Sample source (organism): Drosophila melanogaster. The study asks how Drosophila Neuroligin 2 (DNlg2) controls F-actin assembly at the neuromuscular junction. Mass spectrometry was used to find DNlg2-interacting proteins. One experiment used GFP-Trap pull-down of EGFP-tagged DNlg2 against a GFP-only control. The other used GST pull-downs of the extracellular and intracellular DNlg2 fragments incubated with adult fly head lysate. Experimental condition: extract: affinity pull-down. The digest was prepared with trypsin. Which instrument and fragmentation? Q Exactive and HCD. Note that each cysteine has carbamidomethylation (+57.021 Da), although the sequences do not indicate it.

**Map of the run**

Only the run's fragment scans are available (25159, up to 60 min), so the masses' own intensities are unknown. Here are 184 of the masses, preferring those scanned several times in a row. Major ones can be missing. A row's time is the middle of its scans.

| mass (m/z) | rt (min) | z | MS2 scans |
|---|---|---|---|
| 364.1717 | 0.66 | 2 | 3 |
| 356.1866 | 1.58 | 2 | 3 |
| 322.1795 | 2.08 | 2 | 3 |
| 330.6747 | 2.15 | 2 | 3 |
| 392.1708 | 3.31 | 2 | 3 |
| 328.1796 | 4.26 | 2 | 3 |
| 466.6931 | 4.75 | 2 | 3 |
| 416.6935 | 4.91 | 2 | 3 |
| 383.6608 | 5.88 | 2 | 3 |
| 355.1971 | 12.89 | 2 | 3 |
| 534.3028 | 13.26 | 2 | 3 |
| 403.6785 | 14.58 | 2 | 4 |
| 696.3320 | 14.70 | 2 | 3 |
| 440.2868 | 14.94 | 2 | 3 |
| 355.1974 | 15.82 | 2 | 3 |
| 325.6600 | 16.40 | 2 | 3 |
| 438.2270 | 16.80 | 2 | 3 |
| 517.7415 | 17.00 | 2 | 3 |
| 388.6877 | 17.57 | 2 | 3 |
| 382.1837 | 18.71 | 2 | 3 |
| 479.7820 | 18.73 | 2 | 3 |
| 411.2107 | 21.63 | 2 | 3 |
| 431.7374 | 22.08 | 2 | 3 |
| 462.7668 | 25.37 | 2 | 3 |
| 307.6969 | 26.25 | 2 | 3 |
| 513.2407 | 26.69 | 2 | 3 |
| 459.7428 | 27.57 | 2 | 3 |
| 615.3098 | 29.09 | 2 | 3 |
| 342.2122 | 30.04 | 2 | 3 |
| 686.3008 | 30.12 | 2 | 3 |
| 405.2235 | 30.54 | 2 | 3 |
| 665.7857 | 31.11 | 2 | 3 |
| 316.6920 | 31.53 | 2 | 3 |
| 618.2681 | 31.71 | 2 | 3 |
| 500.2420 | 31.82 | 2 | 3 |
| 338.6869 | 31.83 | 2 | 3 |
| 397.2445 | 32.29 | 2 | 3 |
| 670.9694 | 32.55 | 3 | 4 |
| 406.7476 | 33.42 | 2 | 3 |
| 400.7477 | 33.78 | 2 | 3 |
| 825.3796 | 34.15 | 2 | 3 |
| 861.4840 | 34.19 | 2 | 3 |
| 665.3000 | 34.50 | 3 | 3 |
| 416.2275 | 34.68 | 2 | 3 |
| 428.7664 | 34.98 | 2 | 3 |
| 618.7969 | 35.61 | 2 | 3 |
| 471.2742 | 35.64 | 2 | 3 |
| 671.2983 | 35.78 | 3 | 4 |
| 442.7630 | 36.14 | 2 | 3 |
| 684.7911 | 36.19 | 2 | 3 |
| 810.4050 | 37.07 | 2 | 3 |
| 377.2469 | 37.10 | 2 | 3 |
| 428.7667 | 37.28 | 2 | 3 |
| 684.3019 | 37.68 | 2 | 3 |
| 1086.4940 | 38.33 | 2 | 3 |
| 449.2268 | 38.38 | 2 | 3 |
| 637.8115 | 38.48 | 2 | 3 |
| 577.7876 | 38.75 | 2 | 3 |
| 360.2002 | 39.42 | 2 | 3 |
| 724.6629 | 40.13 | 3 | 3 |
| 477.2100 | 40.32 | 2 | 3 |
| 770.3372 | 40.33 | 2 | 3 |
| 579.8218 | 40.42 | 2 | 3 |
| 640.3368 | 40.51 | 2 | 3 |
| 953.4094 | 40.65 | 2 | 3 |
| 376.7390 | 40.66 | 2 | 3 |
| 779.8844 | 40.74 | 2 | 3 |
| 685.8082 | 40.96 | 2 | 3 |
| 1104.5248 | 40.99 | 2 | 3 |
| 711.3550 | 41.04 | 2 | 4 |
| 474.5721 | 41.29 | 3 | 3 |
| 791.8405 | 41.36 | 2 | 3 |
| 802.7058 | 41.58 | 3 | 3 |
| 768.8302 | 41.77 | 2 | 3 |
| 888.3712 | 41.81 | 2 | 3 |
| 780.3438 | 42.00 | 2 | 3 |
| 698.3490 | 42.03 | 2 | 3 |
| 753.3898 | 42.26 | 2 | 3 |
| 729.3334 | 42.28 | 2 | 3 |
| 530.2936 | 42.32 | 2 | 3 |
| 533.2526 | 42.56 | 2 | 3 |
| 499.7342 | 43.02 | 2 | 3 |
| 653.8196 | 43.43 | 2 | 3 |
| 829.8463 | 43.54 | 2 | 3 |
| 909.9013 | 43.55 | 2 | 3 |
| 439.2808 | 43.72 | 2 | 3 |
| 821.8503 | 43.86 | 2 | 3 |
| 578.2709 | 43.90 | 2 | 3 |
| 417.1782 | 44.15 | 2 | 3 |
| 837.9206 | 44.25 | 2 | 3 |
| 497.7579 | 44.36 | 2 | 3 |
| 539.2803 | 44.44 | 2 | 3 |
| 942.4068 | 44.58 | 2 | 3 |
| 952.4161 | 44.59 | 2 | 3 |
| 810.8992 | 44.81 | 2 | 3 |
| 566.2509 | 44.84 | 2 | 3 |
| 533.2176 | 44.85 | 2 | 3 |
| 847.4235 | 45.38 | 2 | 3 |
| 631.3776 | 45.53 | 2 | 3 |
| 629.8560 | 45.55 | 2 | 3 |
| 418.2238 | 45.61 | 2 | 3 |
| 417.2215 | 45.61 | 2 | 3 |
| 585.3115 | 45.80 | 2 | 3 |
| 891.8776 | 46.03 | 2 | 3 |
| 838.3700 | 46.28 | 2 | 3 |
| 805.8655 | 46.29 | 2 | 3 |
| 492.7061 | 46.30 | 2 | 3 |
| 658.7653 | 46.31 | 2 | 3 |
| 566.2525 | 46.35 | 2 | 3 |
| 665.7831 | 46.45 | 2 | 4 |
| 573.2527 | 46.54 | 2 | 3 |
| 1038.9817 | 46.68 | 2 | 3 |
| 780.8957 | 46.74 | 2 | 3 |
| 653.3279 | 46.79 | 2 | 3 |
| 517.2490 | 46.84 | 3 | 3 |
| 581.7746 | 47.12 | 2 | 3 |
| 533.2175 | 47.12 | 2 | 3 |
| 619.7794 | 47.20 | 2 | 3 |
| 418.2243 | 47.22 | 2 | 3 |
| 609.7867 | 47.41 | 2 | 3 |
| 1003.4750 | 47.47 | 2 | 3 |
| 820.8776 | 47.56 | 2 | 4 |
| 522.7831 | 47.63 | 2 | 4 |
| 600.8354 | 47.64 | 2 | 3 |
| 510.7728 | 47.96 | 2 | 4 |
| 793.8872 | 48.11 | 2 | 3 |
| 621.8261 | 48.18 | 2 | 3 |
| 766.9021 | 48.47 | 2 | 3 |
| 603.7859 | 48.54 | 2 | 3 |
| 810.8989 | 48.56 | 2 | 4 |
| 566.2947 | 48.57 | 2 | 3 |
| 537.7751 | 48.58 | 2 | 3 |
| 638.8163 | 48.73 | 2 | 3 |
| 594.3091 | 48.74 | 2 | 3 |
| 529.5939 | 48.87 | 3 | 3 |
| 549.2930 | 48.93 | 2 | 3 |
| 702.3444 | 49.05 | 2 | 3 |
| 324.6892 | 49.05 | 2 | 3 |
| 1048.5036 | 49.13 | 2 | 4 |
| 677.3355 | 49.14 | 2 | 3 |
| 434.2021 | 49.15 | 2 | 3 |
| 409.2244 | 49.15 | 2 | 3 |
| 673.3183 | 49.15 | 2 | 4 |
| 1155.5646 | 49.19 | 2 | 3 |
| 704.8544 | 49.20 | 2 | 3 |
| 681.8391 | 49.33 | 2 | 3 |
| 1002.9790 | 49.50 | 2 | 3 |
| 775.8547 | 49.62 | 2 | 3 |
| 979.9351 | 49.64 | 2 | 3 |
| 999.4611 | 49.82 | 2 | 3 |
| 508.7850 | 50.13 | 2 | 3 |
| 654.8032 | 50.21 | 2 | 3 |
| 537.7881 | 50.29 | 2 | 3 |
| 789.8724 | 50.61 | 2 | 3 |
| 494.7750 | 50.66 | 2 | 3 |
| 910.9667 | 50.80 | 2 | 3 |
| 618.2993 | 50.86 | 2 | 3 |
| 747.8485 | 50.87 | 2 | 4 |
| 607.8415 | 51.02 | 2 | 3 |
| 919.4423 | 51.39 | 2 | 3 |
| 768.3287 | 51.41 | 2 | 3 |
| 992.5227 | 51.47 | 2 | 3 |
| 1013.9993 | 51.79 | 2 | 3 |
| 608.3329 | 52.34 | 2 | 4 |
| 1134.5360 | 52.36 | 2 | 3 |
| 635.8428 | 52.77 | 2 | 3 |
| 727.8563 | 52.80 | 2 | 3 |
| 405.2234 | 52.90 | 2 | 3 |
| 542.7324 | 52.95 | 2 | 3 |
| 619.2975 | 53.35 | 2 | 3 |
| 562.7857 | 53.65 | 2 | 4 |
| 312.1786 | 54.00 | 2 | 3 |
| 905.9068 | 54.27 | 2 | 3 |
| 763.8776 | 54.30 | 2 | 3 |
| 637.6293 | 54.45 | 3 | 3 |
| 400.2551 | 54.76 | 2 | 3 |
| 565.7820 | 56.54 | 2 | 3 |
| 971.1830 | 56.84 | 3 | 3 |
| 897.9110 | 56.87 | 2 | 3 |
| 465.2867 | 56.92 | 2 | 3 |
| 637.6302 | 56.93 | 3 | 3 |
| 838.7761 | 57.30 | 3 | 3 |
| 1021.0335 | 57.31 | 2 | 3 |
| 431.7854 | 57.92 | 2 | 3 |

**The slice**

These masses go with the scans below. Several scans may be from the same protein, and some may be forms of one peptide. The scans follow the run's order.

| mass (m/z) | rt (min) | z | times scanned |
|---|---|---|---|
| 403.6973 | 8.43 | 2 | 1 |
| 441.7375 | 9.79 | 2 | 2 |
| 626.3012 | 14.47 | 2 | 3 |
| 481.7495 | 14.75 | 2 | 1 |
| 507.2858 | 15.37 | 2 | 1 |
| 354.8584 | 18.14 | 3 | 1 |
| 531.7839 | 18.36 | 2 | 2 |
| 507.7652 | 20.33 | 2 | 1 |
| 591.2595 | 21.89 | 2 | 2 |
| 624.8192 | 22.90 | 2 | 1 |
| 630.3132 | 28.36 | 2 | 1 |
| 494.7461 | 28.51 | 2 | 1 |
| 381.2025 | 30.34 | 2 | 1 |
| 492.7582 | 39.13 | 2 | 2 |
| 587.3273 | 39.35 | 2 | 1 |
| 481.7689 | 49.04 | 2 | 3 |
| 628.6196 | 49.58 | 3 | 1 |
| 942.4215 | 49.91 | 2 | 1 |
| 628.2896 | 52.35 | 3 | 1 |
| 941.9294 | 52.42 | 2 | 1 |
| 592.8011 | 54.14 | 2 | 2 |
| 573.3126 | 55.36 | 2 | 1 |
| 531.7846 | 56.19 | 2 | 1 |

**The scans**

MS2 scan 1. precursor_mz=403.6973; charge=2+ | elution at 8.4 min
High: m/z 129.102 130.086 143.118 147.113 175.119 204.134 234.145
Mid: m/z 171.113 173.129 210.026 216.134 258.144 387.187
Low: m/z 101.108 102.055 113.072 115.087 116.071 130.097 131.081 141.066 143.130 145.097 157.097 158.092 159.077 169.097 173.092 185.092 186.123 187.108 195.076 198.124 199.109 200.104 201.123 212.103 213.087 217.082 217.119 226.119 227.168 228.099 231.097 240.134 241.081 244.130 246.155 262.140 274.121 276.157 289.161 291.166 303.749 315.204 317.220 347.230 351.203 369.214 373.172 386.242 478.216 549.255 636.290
Ion assignments: 147.113 is y1 | 262.140 is y2 | 478.216 is y4 | 549.255 is y5 | 636.290 is y6 | 171.113 is b2 | 258.144 is b3 | 129.102 is y1-18 | 130.086 is y1-17 | 244.130 is y2-18 | 373.172 is y3-18 | 231.097 is y4-17^2 | 240.134 is b3-18 | 143.118 is a2 | 101.108 is Imm-K | 102.055 is Imm-E
First choice: VASASEDK (prob. 99%)

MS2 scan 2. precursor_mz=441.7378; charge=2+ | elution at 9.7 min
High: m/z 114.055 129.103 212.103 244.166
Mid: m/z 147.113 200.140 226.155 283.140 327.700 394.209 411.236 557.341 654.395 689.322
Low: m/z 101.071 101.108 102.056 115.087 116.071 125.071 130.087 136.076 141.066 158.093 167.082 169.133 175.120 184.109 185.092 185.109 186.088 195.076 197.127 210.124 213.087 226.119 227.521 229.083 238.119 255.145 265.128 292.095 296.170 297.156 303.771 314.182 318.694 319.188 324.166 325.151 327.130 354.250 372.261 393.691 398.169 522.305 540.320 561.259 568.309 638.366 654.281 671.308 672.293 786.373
Ion assignments: 147.113 is y1 | 244.166 is y2 | 372.261 is y3 | 557.341 is y5 | 654.395 is y6 | 327.700 is y6^2 | 114.055 is b1 | 229.083 is b2 | 129.103 is y1-18 | 130.087 is y1-17 | 226.155 is y2-18 | 354.250 is y3-18 | 540.320 is y5-17 | 319.188 is y6-17^2 | 283.140 is internal PNA | 314.182 is internal NAK | 327.130 is internal DPN | 398.169 is internal DPNA | 411.236 is internal PNAK | 101.108 is Imm-K
First choice: (+42.01)-ADPNAKPK (prob. 99%)

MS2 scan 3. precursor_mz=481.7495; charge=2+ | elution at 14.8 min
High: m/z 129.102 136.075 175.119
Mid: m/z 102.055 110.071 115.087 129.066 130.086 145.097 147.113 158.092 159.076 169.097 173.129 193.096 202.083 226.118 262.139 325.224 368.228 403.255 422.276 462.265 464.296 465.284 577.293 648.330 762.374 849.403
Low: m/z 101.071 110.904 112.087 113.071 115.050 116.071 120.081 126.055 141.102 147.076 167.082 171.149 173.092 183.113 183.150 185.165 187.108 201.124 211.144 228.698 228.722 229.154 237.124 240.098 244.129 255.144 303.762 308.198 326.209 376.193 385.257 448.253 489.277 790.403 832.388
Ion assignments: 175.119 is y1 | 462.265 is y4 | 577.293 is y5 | 648.330 is y6 | 762.374 is y7 | 849.403 is y8 | 201.124 is b2 | 158.092 is y1-17 | 183.113 is b2-18 | 173.129 is a2 | 112.087 is Imm-R-17
First choice: LSNADVSTR (prob. 99%)

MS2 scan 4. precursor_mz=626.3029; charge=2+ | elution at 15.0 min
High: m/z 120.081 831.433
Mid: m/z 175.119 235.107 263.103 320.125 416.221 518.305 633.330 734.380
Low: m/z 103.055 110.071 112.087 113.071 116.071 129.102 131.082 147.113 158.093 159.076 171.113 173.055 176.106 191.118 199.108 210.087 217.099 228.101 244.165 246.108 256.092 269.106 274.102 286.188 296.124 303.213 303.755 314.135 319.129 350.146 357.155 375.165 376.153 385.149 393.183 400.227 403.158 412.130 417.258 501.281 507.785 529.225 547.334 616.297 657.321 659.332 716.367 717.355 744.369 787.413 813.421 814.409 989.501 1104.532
Ion assignments: 175.119 is y1 | 303.213 is y2 | 417.258 is y3 | 518.305 is y4 | 633.330 is y5 | 734.380 is y6 | 831.433 is y7 | 416.221 is y7^2 | 989.501 is y9 | 1104.532 is y10 | 263.103 is b2 | 320.125 is b3 | 158.093 is y1-17 | 286.188 is y2-17 | 400.227 is y3-17 | 501.281 is y4-17 | 716.367 is y6-18 | 717.355 is y6-17 | 813.421 is y7-18 | 814.409 is y7-17 | 403.158 is b4-18 | 235.107 is a2 | 131.082 is internal GT-28 | 159.076 is internal GT | 171.113 is internal TP-28 | 173.055 is internal DG | 199.108 is internal TP | 256.092 is internal DGT-18 | 274.102 is internal DGT | 296.124 is internal PTD-18 | 314.135 is internal PTD | 529.225 is internal PTDTN | 657.321 is internal PTDTNK | 112.087 is Imm-R-17 | 120.081 is Imm-F
First choice: FDGTPTDTNKR (prob. 99%)

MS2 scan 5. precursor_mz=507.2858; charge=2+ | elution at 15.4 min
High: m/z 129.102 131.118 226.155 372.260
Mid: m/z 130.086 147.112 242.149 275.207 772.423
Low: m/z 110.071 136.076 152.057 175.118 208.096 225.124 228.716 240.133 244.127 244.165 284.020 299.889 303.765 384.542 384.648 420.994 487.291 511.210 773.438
Ion assignments: 147.112 is y1 | 275.207 is y2 | 372.260 is y3 | 487.291 is y4 | 772.423 is y7 | 242.149 is b2 | 129.102 is y1-18 | 130.086 is y1-17 | 225.124 is b2-17
First choice: LQGVEDPKK (prob. 99%)

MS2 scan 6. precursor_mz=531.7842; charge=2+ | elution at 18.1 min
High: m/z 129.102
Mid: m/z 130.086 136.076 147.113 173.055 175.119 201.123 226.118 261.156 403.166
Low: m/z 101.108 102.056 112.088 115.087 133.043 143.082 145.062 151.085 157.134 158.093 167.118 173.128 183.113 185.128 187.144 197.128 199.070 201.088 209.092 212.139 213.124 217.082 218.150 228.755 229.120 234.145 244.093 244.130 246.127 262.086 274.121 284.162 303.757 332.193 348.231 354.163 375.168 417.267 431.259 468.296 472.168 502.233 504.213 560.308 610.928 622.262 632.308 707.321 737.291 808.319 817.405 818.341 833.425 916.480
Ion assignments: 147.113 is y1 | 261.156 is y2 | 332.193 is y3 | 431.259 is y4 | 560.308 is y5 | 833.425 is y7 | 632.308 is b5 | 129.102 is y1-18 | 130.086 is y1-17 | 244.130 is y2-17 | 212.139 is b2-18 | 213.124 is b2-17 | 101.108 is a1 | 375.168 is internal TCL | 403.166 is internal CLE | 502.233 is internal CLEV | 504.213 is internal TCLE | 102.056 is Imm-E | 133.043 is Imm-C(cam)
First choice: KTCLEVANK (prob. 99%)

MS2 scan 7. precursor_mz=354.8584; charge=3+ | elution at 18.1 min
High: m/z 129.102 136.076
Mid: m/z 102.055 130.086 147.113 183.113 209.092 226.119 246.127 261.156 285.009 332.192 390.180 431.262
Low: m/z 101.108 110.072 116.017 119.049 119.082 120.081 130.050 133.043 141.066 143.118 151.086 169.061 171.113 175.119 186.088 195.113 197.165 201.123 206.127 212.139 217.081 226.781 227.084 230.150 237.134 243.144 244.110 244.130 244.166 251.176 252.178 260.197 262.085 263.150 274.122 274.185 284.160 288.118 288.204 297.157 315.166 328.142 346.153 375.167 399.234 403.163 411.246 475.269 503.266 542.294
The same neutral mass as scan 6, at another charge and at about the same time. Shared peaks include that scan's y1, y2, y3 and y4.
Ion assignments: 147.113 is y1 | 261.156 is y2 | 332.192 is y3 | 431.262 is y4 | 230.150 is b2 | 390.180 is b3 | 503.266 is b4 | 129.102 is y1-18 | 130.086 is y1-17 | 243.144 is y2-18 | 244.130 is y2-17 | 315.166 is y3-17 | 542.294 is y5-18 | 212.139 is b2-18 | 101.108 is a1 | 475.269 is a4 | 375.167 is internal TCL | 403.163 is internal CLE | 102.055 is Imm-E | 133.043 is Imm-C(cam)
First choice: KTCLEVANK (prob. 99%)

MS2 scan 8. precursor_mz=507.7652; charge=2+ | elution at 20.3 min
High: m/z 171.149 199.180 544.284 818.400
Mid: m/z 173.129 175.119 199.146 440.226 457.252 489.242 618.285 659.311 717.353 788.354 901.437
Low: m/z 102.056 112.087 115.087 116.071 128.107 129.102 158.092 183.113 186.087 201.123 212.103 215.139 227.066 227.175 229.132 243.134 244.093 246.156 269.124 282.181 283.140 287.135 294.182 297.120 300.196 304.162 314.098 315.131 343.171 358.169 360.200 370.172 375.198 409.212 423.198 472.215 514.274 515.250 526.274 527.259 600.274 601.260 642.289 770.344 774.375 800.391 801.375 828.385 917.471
Ion assignments: 175.119 is y1 | 246.156 is y2 | 360.200 is y3 | 457.252 is y4 | 229.132 is y4^2 | 544.284 is y5 | 659.311 is y6 | 788.354 is y7 | 901.437 is y8 | 227.175 is b2 | 158.092 is y1-17 | 343.171 is y3-17 | 440.226 is y4-17 | 526.274 is y5-18 | 527.259 is y5-17 | 642.289 is y6-17 | 770.344 is y7-18 | 199.180 is a2 | 186.087 is internal NA | 212.103 is internal PN | 215.139 is internal LE-28 | 243.134 is internal LE | 283.140 is internal PNA | 370.172 is internal SPNA | 102.056 is Imm-E | 112.087 is Imm-R-17
First choice: ILEDSPNAR (prob. 99%)

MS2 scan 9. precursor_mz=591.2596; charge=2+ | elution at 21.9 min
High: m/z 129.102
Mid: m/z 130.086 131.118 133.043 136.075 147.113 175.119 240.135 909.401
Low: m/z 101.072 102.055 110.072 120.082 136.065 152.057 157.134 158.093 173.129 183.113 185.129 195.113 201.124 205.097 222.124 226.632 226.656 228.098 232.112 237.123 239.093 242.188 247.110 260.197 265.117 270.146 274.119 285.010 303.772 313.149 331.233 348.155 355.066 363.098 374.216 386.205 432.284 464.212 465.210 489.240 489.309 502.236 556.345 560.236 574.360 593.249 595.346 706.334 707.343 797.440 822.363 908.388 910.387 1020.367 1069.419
Ion assignments: 175.119 is y1 | 464.212 is y4 | 593.249 is y5 | 706.334 is y6 | 908.388 is y8 | 274.119 is b2 | 158.093 is y1-17 | 102.055 is Imm-E | 133.043 is Imm-C(cam)
First choice: ICSDLESSDR (prob. 90%)

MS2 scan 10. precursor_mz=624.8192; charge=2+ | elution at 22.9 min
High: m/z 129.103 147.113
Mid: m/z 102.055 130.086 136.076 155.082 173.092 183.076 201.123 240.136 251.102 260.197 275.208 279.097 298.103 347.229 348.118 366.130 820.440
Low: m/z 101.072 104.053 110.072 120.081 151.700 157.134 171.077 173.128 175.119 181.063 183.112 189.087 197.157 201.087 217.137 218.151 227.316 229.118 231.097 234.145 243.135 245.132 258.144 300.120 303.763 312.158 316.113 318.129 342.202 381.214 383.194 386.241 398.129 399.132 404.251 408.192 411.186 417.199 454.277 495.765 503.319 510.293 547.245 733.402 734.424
Ion assignments: 147.113 is y1 | 275.208 is y2 | 404.251 is y3 | 503.319 is y4 | 733.402 is y6 | 820.440 is y7 | 201.087 is b2 | 316.113 is b3 | 129.103 is y1-18 | 130.086 is y1-17 | 386.241 is y3-18 | 183.076 is b2-18 | 298.103 is b3-18 | 411.186 is b4-18 | 102.055 is a1 | 173.092 is a2 | 300.120 is internal STE-18 | 318.129 is internal STE | 417.199 is internal DLST
First choice: EADLSTEVEKK (prob. 99%)

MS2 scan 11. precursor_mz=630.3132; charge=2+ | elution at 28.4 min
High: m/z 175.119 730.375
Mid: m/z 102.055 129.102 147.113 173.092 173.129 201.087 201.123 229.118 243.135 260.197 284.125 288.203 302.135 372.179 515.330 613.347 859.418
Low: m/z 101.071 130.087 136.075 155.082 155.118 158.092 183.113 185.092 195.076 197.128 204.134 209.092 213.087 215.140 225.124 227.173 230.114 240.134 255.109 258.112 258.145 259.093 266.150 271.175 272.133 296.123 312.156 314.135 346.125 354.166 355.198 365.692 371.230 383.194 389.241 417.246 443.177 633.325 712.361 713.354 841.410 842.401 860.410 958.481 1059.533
Ion assignments: 175.119 is y1 | 288.203 is y2 | 417.246 is y3 | 633.325 is y5 | 730.375 is y6 | 365.692 is y6^2 | 859.418 is y7 | 958.481 is y8 | 1059.533 is y9 | 201.087 is b2 | 302.135 is b3 | 158.092 is y1-17 | 271.175 is y2-17 | 712.361 is y6-18 | 713.354 is y6-17 | 841.410 is y7-18 | 284.125 is b3-18 | 383.194 is b4-18 | 173.092 is a2 | 173.129 is internal TV-28 | 183.113 is internal TV-18 | 185.092 is internal PS | 201.123 is internal TV | 215.140 is internal EI-28 | 225.124 is internal EI-18 | 229.118 is internal VE | 243.135 is internal EI | 259.093 is internal EE | 296.123 is internal EPS-18 | 314.135 is internal EPS | 346.125 is internal SEE | 354.166 is internal EEI-18 | 372.179 is internal EEI | 443.177 is internal EPSE | 102.055 is Imm-E
First choice: AETVEPSEEIR (prob. 90%)

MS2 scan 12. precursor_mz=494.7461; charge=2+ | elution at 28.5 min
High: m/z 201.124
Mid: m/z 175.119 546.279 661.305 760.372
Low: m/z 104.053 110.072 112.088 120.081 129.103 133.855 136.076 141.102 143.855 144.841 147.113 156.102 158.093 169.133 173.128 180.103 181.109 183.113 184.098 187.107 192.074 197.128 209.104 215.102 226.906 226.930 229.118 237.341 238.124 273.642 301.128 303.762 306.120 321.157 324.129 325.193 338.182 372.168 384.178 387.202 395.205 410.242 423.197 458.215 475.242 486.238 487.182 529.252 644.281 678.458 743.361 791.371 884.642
Ion assignments: 175.119 is y1 | 338.182 is y2 | 475.242 is y3 | 546.279 is y4 | 273.642 is y4^2 | 661.305 is y5 | 760.372 is y6 | 229.118 is b2 | 158.093 is y1-17 | 321.157 is y2-17 | 458.215 is y3-17 | 529.252 is y4-17 | 644.281 is y5-17 | 201.124 is a2 | 181.109 is internal AH-28 | 187.107 is internal VD-28 | 209.104 is internal AH | 215.102 is internal VD | 301.128 is internal HY | 324.129 is internal DAH | 372.168 is internal AHY | 423.197 is internal VDAH | 110.072 is Imm-H | 112.088 is Imm-R-17 | 136.076 is Imm-Y
First choice: DIVDAHYR (prob. 99%)

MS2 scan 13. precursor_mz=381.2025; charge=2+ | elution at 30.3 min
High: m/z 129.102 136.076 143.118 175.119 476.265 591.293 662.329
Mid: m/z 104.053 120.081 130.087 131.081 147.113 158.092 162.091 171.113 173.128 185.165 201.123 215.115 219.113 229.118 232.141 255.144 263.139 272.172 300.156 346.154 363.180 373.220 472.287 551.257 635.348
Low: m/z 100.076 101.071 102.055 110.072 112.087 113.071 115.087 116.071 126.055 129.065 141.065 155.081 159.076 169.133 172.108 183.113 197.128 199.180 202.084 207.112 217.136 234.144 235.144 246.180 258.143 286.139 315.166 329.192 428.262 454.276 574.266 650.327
Ion assignments: 175.119 is y1 | 232.141 is y2 | 363.180 is y3 | 476.265 is y4 | 591.293 is y5 | 662.329 is y6 | 171.113 is b2 | 286.139 is b3 | 158.092 is y1-17 | 215.115 is y2-17 | 346.154 is y3-17 | 574.266 is y5-17 | 143.118 is a2 | 258.143 is a3 | 201.123 is internal DL-28 | 229.118 is internal DL | 300.156 is internal ADL | 104.053 is Imm-M | 112.087 is Imm-R-17
First choice: VADLMGR (prob. 99%)

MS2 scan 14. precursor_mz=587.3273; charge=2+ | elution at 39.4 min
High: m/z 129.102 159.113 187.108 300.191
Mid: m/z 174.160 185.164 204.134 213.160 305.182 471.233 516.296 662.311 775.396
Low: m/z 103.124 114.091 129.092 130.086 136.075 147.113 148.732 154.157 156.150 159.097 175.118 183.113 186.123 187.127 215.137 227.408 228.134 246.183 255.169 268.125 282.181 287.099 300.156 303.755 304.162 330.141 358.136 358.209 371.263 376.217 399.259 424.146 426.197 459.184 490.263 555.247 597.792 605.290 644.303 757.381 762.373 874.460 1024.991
Ion assignments: 147.113 is y1 | 204.134 is y2 | 305.182 is y3 | 376.217 is y4 | 490.263 is y5 | 605.290 is y6 | 662.311 is y7 | 775.396 is y8 | 874.460 is y9 | 187.108 is b2 | 300.191 is b3 | 399.259 is b4 | 129.102 is y1-18 | 130.086 is y1-17 | 186.123 is y2-18 | 358.209 is y4-18 | 644.303 is y7-18 | 757.381 is y8-18 | 282.181 is b3-18 | 159.113 is a2 | 371.263 is a4 | 185.164 is internal VL-28 | 213.160 is internal VL | 287.099 is internal GDN | 358.136 is internal GDNA
First choice: SVLVLGDNATGK (prob. 99%)

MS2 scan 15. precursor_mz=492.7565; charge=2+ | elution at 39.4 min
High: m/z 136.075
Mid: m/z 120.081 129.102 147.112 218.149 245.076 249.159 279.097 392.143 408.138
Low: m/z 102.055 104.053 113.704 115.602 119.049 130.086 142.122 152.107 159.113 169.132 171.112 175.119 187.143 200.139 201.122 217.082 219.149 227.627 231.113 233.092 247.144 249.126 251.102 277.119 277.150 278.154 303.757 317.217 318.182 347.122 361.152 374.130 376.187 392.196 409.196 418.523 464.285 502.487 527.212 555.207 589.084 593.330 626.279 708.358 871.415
Ion assignments: 147.112 is y1 | 218.149 is y2 | 317.217 is y3 | 464.285 is y4 | 593.330 is y5 | 708.358 is y6 | 871.415 is y7 | 277.150 is b2 | 129.102 is y1-18 | 130.086 is y1-17 | 200.139 is y2-18 | 201.122 is y2-17 | 249.159 is a2 | 171.112 is internal VA | 217.082 is internal DE-28 | 219.149 is internal FV-28 | 245.076 is internal DE | 247.144 is internal FV | 251.102 is internal YD-28 | 277.119 is internal EF | 279.097 is internal YD | 318.182 is internal FVA | 374.130 is internal DEF-18 | 376.187 is internal EFV | 392.143 is internal DEF | 408.138 is internal YDE | 555.207 is internal YDEF | 102.055 is Imm-E | 120.081 is Imm-F | 136.075 is Imm-Y
First choice: IYDEFVAK (prob. 99%)

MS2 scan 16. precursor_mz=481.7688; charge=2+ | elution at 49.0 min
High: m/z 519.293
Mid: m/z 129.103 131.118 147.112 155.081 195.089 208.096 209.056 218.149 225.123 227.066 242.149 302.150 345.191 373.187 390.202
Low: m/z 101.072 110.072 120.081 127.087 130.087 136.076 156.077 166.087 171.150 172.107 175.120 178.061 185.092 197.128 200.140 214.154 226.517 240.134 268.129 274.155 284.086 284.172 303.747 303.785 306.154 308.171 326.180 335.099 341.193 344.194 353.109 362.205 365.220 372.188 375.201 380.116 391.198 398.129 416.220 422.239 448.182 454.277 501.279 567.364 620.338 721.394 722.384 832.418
Ion assignments: 147.112 is y1 | 218.149 is y2 | 365.220 is y3 | 422.239 is y4 | 519.293 is y5 | 620.338 is y6 | 721.394 is y7 | 242.149 is b2 | 129.103 is y1-18 | 130.087 is y1-17 | 200.140 is y2-18 | 832.418 is y8-17 | 416.220 is y8-18^2 | 225.123 is b2-17 | 214.154 is a2 | 302.150 is internal PGF | 373.187 is internal PGFA | 101.072 is Imm-Q | 120.081 is Imm-F
First choice: IQTTPGFAK (prob. 99%)

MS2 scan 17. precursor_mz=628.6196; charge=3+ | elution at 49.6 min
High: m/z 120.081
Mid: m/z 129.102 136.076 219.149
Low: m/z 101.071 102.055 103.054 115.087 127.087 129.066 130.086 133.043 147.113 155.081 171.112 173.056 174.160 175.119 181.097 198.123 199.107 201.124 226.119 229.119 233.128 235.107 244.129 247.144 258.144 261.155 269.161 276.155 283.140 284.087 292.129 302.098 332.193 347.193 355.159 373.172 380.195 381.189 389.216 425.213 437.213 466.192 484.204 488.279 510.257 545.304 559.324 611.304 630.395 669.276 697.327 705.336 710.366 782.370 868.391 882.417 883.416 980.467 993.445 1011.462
Ion assignments: 147.113 is y1 | 261.155 is y2 | 332.193 is y3 | 389.216 is y4 | 488.279 is y5 | 545.304 is y6 | 705.336 is y7 | 868.391 is y8 | 173.056 is b2 | 129.102 is y1-18 | 130.086 is y1-17 | 244.129 is y2-17 | 292.129 is a3 | 127.087 is internal PG-28 | 129.066 is internal GA | 155.081 is internal PG | 198.123 is internal PQ-28 | 226.119 is internal PQ | 283.140 is internal GPQ | 380.195 is internal PGPQ | 437.213 is internal PGPQG | 101.071 is Imm-Q | 120.081 is Imm-F | 133.043 is Imm-C(cam) | 136.076 is Imm-Y
First choice: N(+0.98)GFPGPQGPYYCGVGANK (prob. 95%)

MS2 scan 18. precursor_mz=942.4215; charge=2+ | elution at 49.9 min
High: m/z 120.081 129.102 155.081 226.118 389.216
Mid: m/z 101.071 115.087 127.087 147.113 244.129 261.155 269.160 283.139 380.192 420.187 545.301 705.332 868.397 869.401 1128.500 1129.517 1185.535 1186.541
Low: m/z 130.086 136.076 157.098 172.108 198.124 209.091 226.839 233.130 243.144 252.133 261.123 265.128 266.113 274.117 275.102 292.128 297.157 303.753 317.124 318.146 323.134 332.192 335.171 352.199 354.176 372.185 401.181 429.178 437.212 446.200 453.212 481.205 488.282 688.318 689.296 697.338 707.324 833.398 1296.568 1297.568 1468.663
The same neutral mass as scan 17, in a different charge state and at about the same time. Recurring here: scan 17's y1, y2, y3, y4, y5, y6, y7 and y8.
Ion assignments: 147.113 is y1 | 261.155 is y2 | 332.192 is y3 | 389.216 is y4 | 488.282 is y5 | 545.301 is y6 | 705.332 is y7 | 868.397 is y8 | 1128.500 is y10 | 1185.535 is y11 | 129.102 is y1-18 | 130.086 is y1-17 | 243.144 is y2-18 | 244.129 is y2-17 | 372.185 is y4-17 | 1296.568 is y12-17 | 292.128 is a3 | 252.133 is internal PGP | 283.139 is internal GPQ | 317.124 is internal CGV | 318.146 is internal GPY | 380.192 is internal PGPQ | 437.212 is internal PGPQG | 446.200 is internal QGPY | 481.205 is internal GPYY | 101.071 is Imm-Q | 120.081 is Imm-F | 136.076 is Imm-Y | 1297.568 is y12-17 M+1
First choice: N(+0.98)GFPGPQGPYYCGVGANK (prob. 95%)

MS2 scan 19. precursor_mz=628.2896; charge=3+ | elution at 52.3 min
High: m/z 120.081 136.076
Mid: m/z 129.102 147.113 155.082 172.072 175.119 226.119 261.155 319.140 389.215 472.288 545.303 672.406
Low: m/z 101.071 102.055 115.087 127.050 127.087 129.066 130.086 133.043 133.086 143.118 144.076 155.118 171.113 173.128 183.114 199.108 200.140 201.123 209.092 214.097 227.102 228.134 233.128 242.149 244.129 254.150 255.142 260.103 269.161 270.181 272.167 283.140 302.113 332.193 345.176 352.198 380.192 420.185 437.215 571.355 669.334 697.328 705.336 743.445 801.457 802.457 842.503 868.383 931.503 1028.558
Relative to scan 18, this peptide measures about 0.98 Da lighter. Recurring here: that scan's y1, y2, y3, y4, y6 and y7.
Ion assignments: 147.113 is y1 | 261.155 is y2 | 332.193 is y3 | 389.215 is y4 | 545.303 is y6 | 705.336 is y7 | 172.072 is b2 | 319.140 is b3 | 129.102 is y1-18 | 130.086 is y1-17 | 244.129 is y2-17 | 302.113 is b3-17 | 144.076 is a2 | 127.087 is internal PG-28 | 129.066 is internal GA | 155.082 is internal PG | 226.119 is internal PQ | 228.134 is internal VGA | 283.140 is internal GPQ | 380.192 is internal PGPQ | 437.215 is internal PGPQG | 101.071 is Imm-Q | 120.081 is Imm-F | 133.043 is Imm-C(cam) | 136.076 is Imm-Y
First choice: NGFPGPQGPYYCGVGANK (prob. 99%)

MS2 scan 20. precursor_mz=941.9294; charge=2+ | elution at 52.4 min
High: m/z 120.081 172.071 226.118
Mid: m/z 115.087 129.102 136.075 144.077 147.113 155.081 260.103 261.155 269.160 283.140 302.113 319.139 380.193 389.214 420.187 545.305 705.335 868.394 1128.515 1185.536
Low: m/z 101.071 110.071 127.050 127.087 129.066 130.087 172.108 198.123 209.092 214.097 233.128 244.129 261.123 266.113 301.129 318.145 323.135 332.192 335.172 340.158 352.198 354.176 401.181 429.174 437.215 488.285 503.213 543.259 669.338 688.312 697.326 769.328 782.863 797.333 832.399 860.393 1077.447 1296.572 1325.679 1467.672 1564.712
The same neutral mass as scan 19, in a different charge state and at about the same time. The peaks in common include that scan's b2, b3, y1, y2, y3, y4, y6 and y7.
Ion assignments: 147.113 is y1 | 261.155 is y2 | 332.192 is y3 | 389.214 is y4 | 488.285 is y5 | 545.305 is y6 | 705.335 is y7 | 868.394 is y8 | 1128.515 is y10 | 1185.536 is y11 | 1467.672 is y14 | 1564.712 is y15 | 782.863 is y15^2 | 172.071 is b2 | 319.139 is b3 | 129.102 is y1-18 | 130.087 is y1-17 | 244.129 is y2-17 | 688.312 is y7-17 | 1296.572 is y12-17 | 301.129 is b3-18 | 302.113 is b3-17 | 144.077 is a2 | 127.087 is internal PG-28 | 129.066 is internal GA | 155.081 is internal PG | 198.123 is internal PQ-28 | 226.118 is internal PQ | 233.128 is internal PY-28 | 261.123 is internal PY | 283.140 is internal GPQ | 318.145 is internal GPY | 340.158 is internal GPQG | 380.193 is internal PGPQ | 437.215 is internal PGPQG | 543.259 is internal PQGPY | 101.071 is Imm-Q | 120.081 is Imm-F | 136.075 is Imm-Y
First choice: NGFPGPQGPYYCGVGANK (prob. 99%)

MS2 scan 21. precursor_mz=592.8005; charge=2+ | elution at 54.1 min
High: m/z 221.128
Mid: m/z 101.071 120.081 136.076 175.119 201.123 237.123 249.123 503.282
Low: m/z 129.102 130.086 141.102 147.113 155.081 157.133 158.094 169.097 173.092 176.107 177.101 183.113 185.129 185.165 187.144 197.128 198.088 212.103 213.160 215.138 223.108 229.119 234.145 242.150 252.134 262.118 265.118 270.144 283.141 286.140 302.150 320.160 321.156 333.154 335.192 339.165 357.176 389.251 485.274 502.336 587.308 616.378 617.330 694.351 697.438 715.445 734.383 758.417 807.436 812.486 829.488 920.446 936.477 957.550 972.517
Ion assignments: 147.113 is y1 | 234.145 is y2 | 335.192 is y3 | 503.282 is y5 | 617.330 is y6 | 936.477 is y9 | 249.123 is b2 | 320.160 is b3 | 129.102 is y1-18 | 130.086 is y1-17 | 485.274 is y5-18 | 302.150 is b3-18 | 221.128 is a2 | 252.134 is internal PAT-18 | 270.144 is internal PAT | 283.141 is internal NPA | 357.176 is internal PATS | 120.081 is Imm-F
First choice: TFATFNPATSK (prob. 99%)

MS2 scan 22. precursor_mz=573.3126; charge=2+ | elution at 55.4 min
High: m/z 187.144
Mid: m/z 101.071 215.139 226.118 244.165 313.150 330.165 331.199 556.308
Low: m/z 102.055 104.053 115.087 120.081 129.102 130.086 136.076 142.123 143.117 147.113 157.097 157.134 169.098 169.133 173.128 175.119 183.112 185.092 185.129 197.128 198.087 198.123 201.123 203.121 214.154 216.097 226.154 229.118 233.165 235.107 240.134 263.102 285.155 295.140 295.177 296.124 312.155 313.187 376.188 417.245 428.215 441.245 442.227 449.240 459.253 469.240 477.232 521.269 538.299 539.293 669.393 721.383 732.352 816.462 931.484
Ion assignments: 147.113 is y1 | 244.165 is y2 | 331.199 is y3 | 459.253 is y4 | 556.308 is y5 | 669.393 is y6 | 816.462 is y7 | 931.484 is y8 | 215.139 is b2 | 330.165 is b3 | 477.232 is b4 | 129.102 is y1-18 | 130.086 is y1-17 | 226.154 is y2-18 | 313.187 is y3-18 | 441.245 is y4-18 | 442.227 is y4-17 | 538.299 is y5-18 | 197.128 is b2-18 | 312.155 is b3-18 | 187.144 is a2 | 449.240 is a4 | 157.097 is internal SP-28 | 185.092 is internal SP | 198.087 is internal QS-18 | 198.123 is internal PQ-28 | 201.123 is internal LD-28 | 216.097 is internal QS | 226.118 is internal PQ | 229.118 is internal LD | 235.107 is internal DF-28 | 263.102 is internal DF | 295.140 is internal PQS-18 | 313.150 is internal PQS | 376.188 is internal LDF | 101.071 is Imm-Q | 120.081 is Imm-F
First choice: TLDFIPQSPK (prob. 99%)

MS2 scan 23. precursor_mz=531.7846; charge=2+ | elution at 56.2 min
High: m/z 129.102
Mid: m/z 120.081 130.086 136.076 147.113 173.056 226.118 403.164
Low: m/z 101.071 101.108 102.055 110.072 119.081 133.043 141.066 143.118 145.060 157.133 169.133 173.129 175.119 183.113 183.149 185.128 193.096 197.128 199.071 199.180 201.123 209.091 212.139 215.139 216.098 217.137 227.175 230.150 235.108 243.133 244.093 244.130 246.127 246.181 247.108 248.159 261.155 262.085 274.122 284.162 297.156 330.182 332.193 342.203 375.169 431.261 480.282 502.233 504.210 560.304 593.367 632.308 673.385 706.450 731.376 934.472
Same precursor as scan 6, but 38 min later. The peaks in common include scan 6's b5, y1, y2, y3, y4 and y5.
Ion assignments: 147.113 is y1 | 261.155 is y2 | 332.193 is y3 | 431.261 is y4 | 560.304 is y5 | 673.385 is y6 | 934.472 is y8 | 230.150 is b2 | 632.308 is b5 | 731.376 is b6 | 129.102 is y1-18 | 130.086 is y1-17 | 244.130 is y2-17 | 212.139 is b2-18 | 243.133 is b4-18^2 | 101.108 is a1 | 342.203 is internal LEV | 375.169 is internal TCL | 403.164 is internal CLE | 502.233 is internal CLEV | 504.210 is internal TCLE | 102.055 is Imm-E | 133.043 is Imm-C(cam)
First choice: KTCLEVANK (prob. 99%)

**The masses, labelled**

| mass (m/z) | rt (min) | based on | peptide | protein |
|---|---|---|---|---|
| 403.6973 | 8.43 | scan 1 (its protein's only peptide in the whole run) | VASASEDK | Ski8 (rests on one peptide) |
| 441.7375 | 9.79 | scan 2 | (+42.01)-ADPNAKPK | GH20910p (A9UNE9) |
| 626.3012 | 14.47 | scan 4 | FDGTPTDTNKR | Gs2 |
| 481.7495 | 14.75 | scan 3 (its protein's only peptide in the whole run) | LSNADVSTR | orion (rests on one peptide) |
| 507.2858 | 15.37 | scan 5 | LQGVEDPKK | Dlic |
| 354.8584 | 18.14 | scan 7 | KTCLEVANK | Gs2 |
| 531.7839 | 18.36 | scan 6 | KTCLEVANK | Gs2 |
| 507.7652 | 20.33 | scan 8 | ILEDSPNAR | Gs2 |
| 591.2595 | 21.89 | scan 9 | ICSDLESSDR | Dnaaf5 |
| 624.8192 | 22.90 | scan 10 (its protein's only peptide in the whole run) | EADLSTEVEKK | Lis-1 (rests on one peptide) |
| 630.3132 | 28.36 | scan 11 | AETVEPSEEIR | Dnaaf5 |
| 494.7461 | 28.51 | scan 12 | DIVDAHYR | Gs2 |
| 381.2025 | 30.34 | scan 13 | VADLMGR | Dnaaf5 |
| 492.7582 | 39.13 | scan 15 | IYDEFVAK | GH20910p (A9UNE9) |
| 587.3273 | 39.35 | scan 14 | SVLVLGDNATGK | Dlic |
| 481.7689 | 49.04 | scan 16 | IQTTPGFAK | Mpcp1 |
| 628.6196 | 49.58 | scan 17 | N(+0.98)GFPGPQGPYYCGVGANK | Gs2 |
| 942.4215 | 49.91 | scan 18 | N(+0.98)GFPGPQGPYYCGVGANK | Gs2 |
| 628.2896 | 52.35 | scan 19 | NGFPGPQGPYYCGVGANK | Gs2 |
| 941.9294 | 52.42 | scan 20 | NGFPGPQGPYYCGVGANK | Gs2 |
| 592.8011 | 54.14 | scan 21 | TFATFNPATSK | GH20910p (A9UNE9) |
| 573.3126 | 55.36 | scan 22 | TLDFIPQSPK | Gs2 |
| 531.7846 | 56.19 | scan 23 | KTCLEVANK | Gs2 |

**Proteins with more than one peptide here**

- Scans 2, 15 and 21: 3 peptides of GH20910p (A9UNE9). These scans cover residues 19-26, 44-54 and 320-327 of its 502 residues.
- Scans 4, 6, 7, 8, 12, 17, 18, 19, 20, 22 and 23: 6 peptides of Glutamine synthetase 2 cytoplasmic (Gs2, P20478). These scans cover residues 5-13, 52-61, 110-129, 158-175 and 180-187 of its 369 residues.
- Scans 5 and 14: 2 peptides of Dynein light intermediate chain (Dlic, Q9VZ20). These scans cover residues 51-62 and 69-77 of its 493 residues.
- Scans 9, 11 and 13: 3 peptides of Dynein axonemal assembly factor 5 (Dnaaf5, Q8INF7). These scans cover residues 10-19, 103-113 and 400-406 of its 845 residues.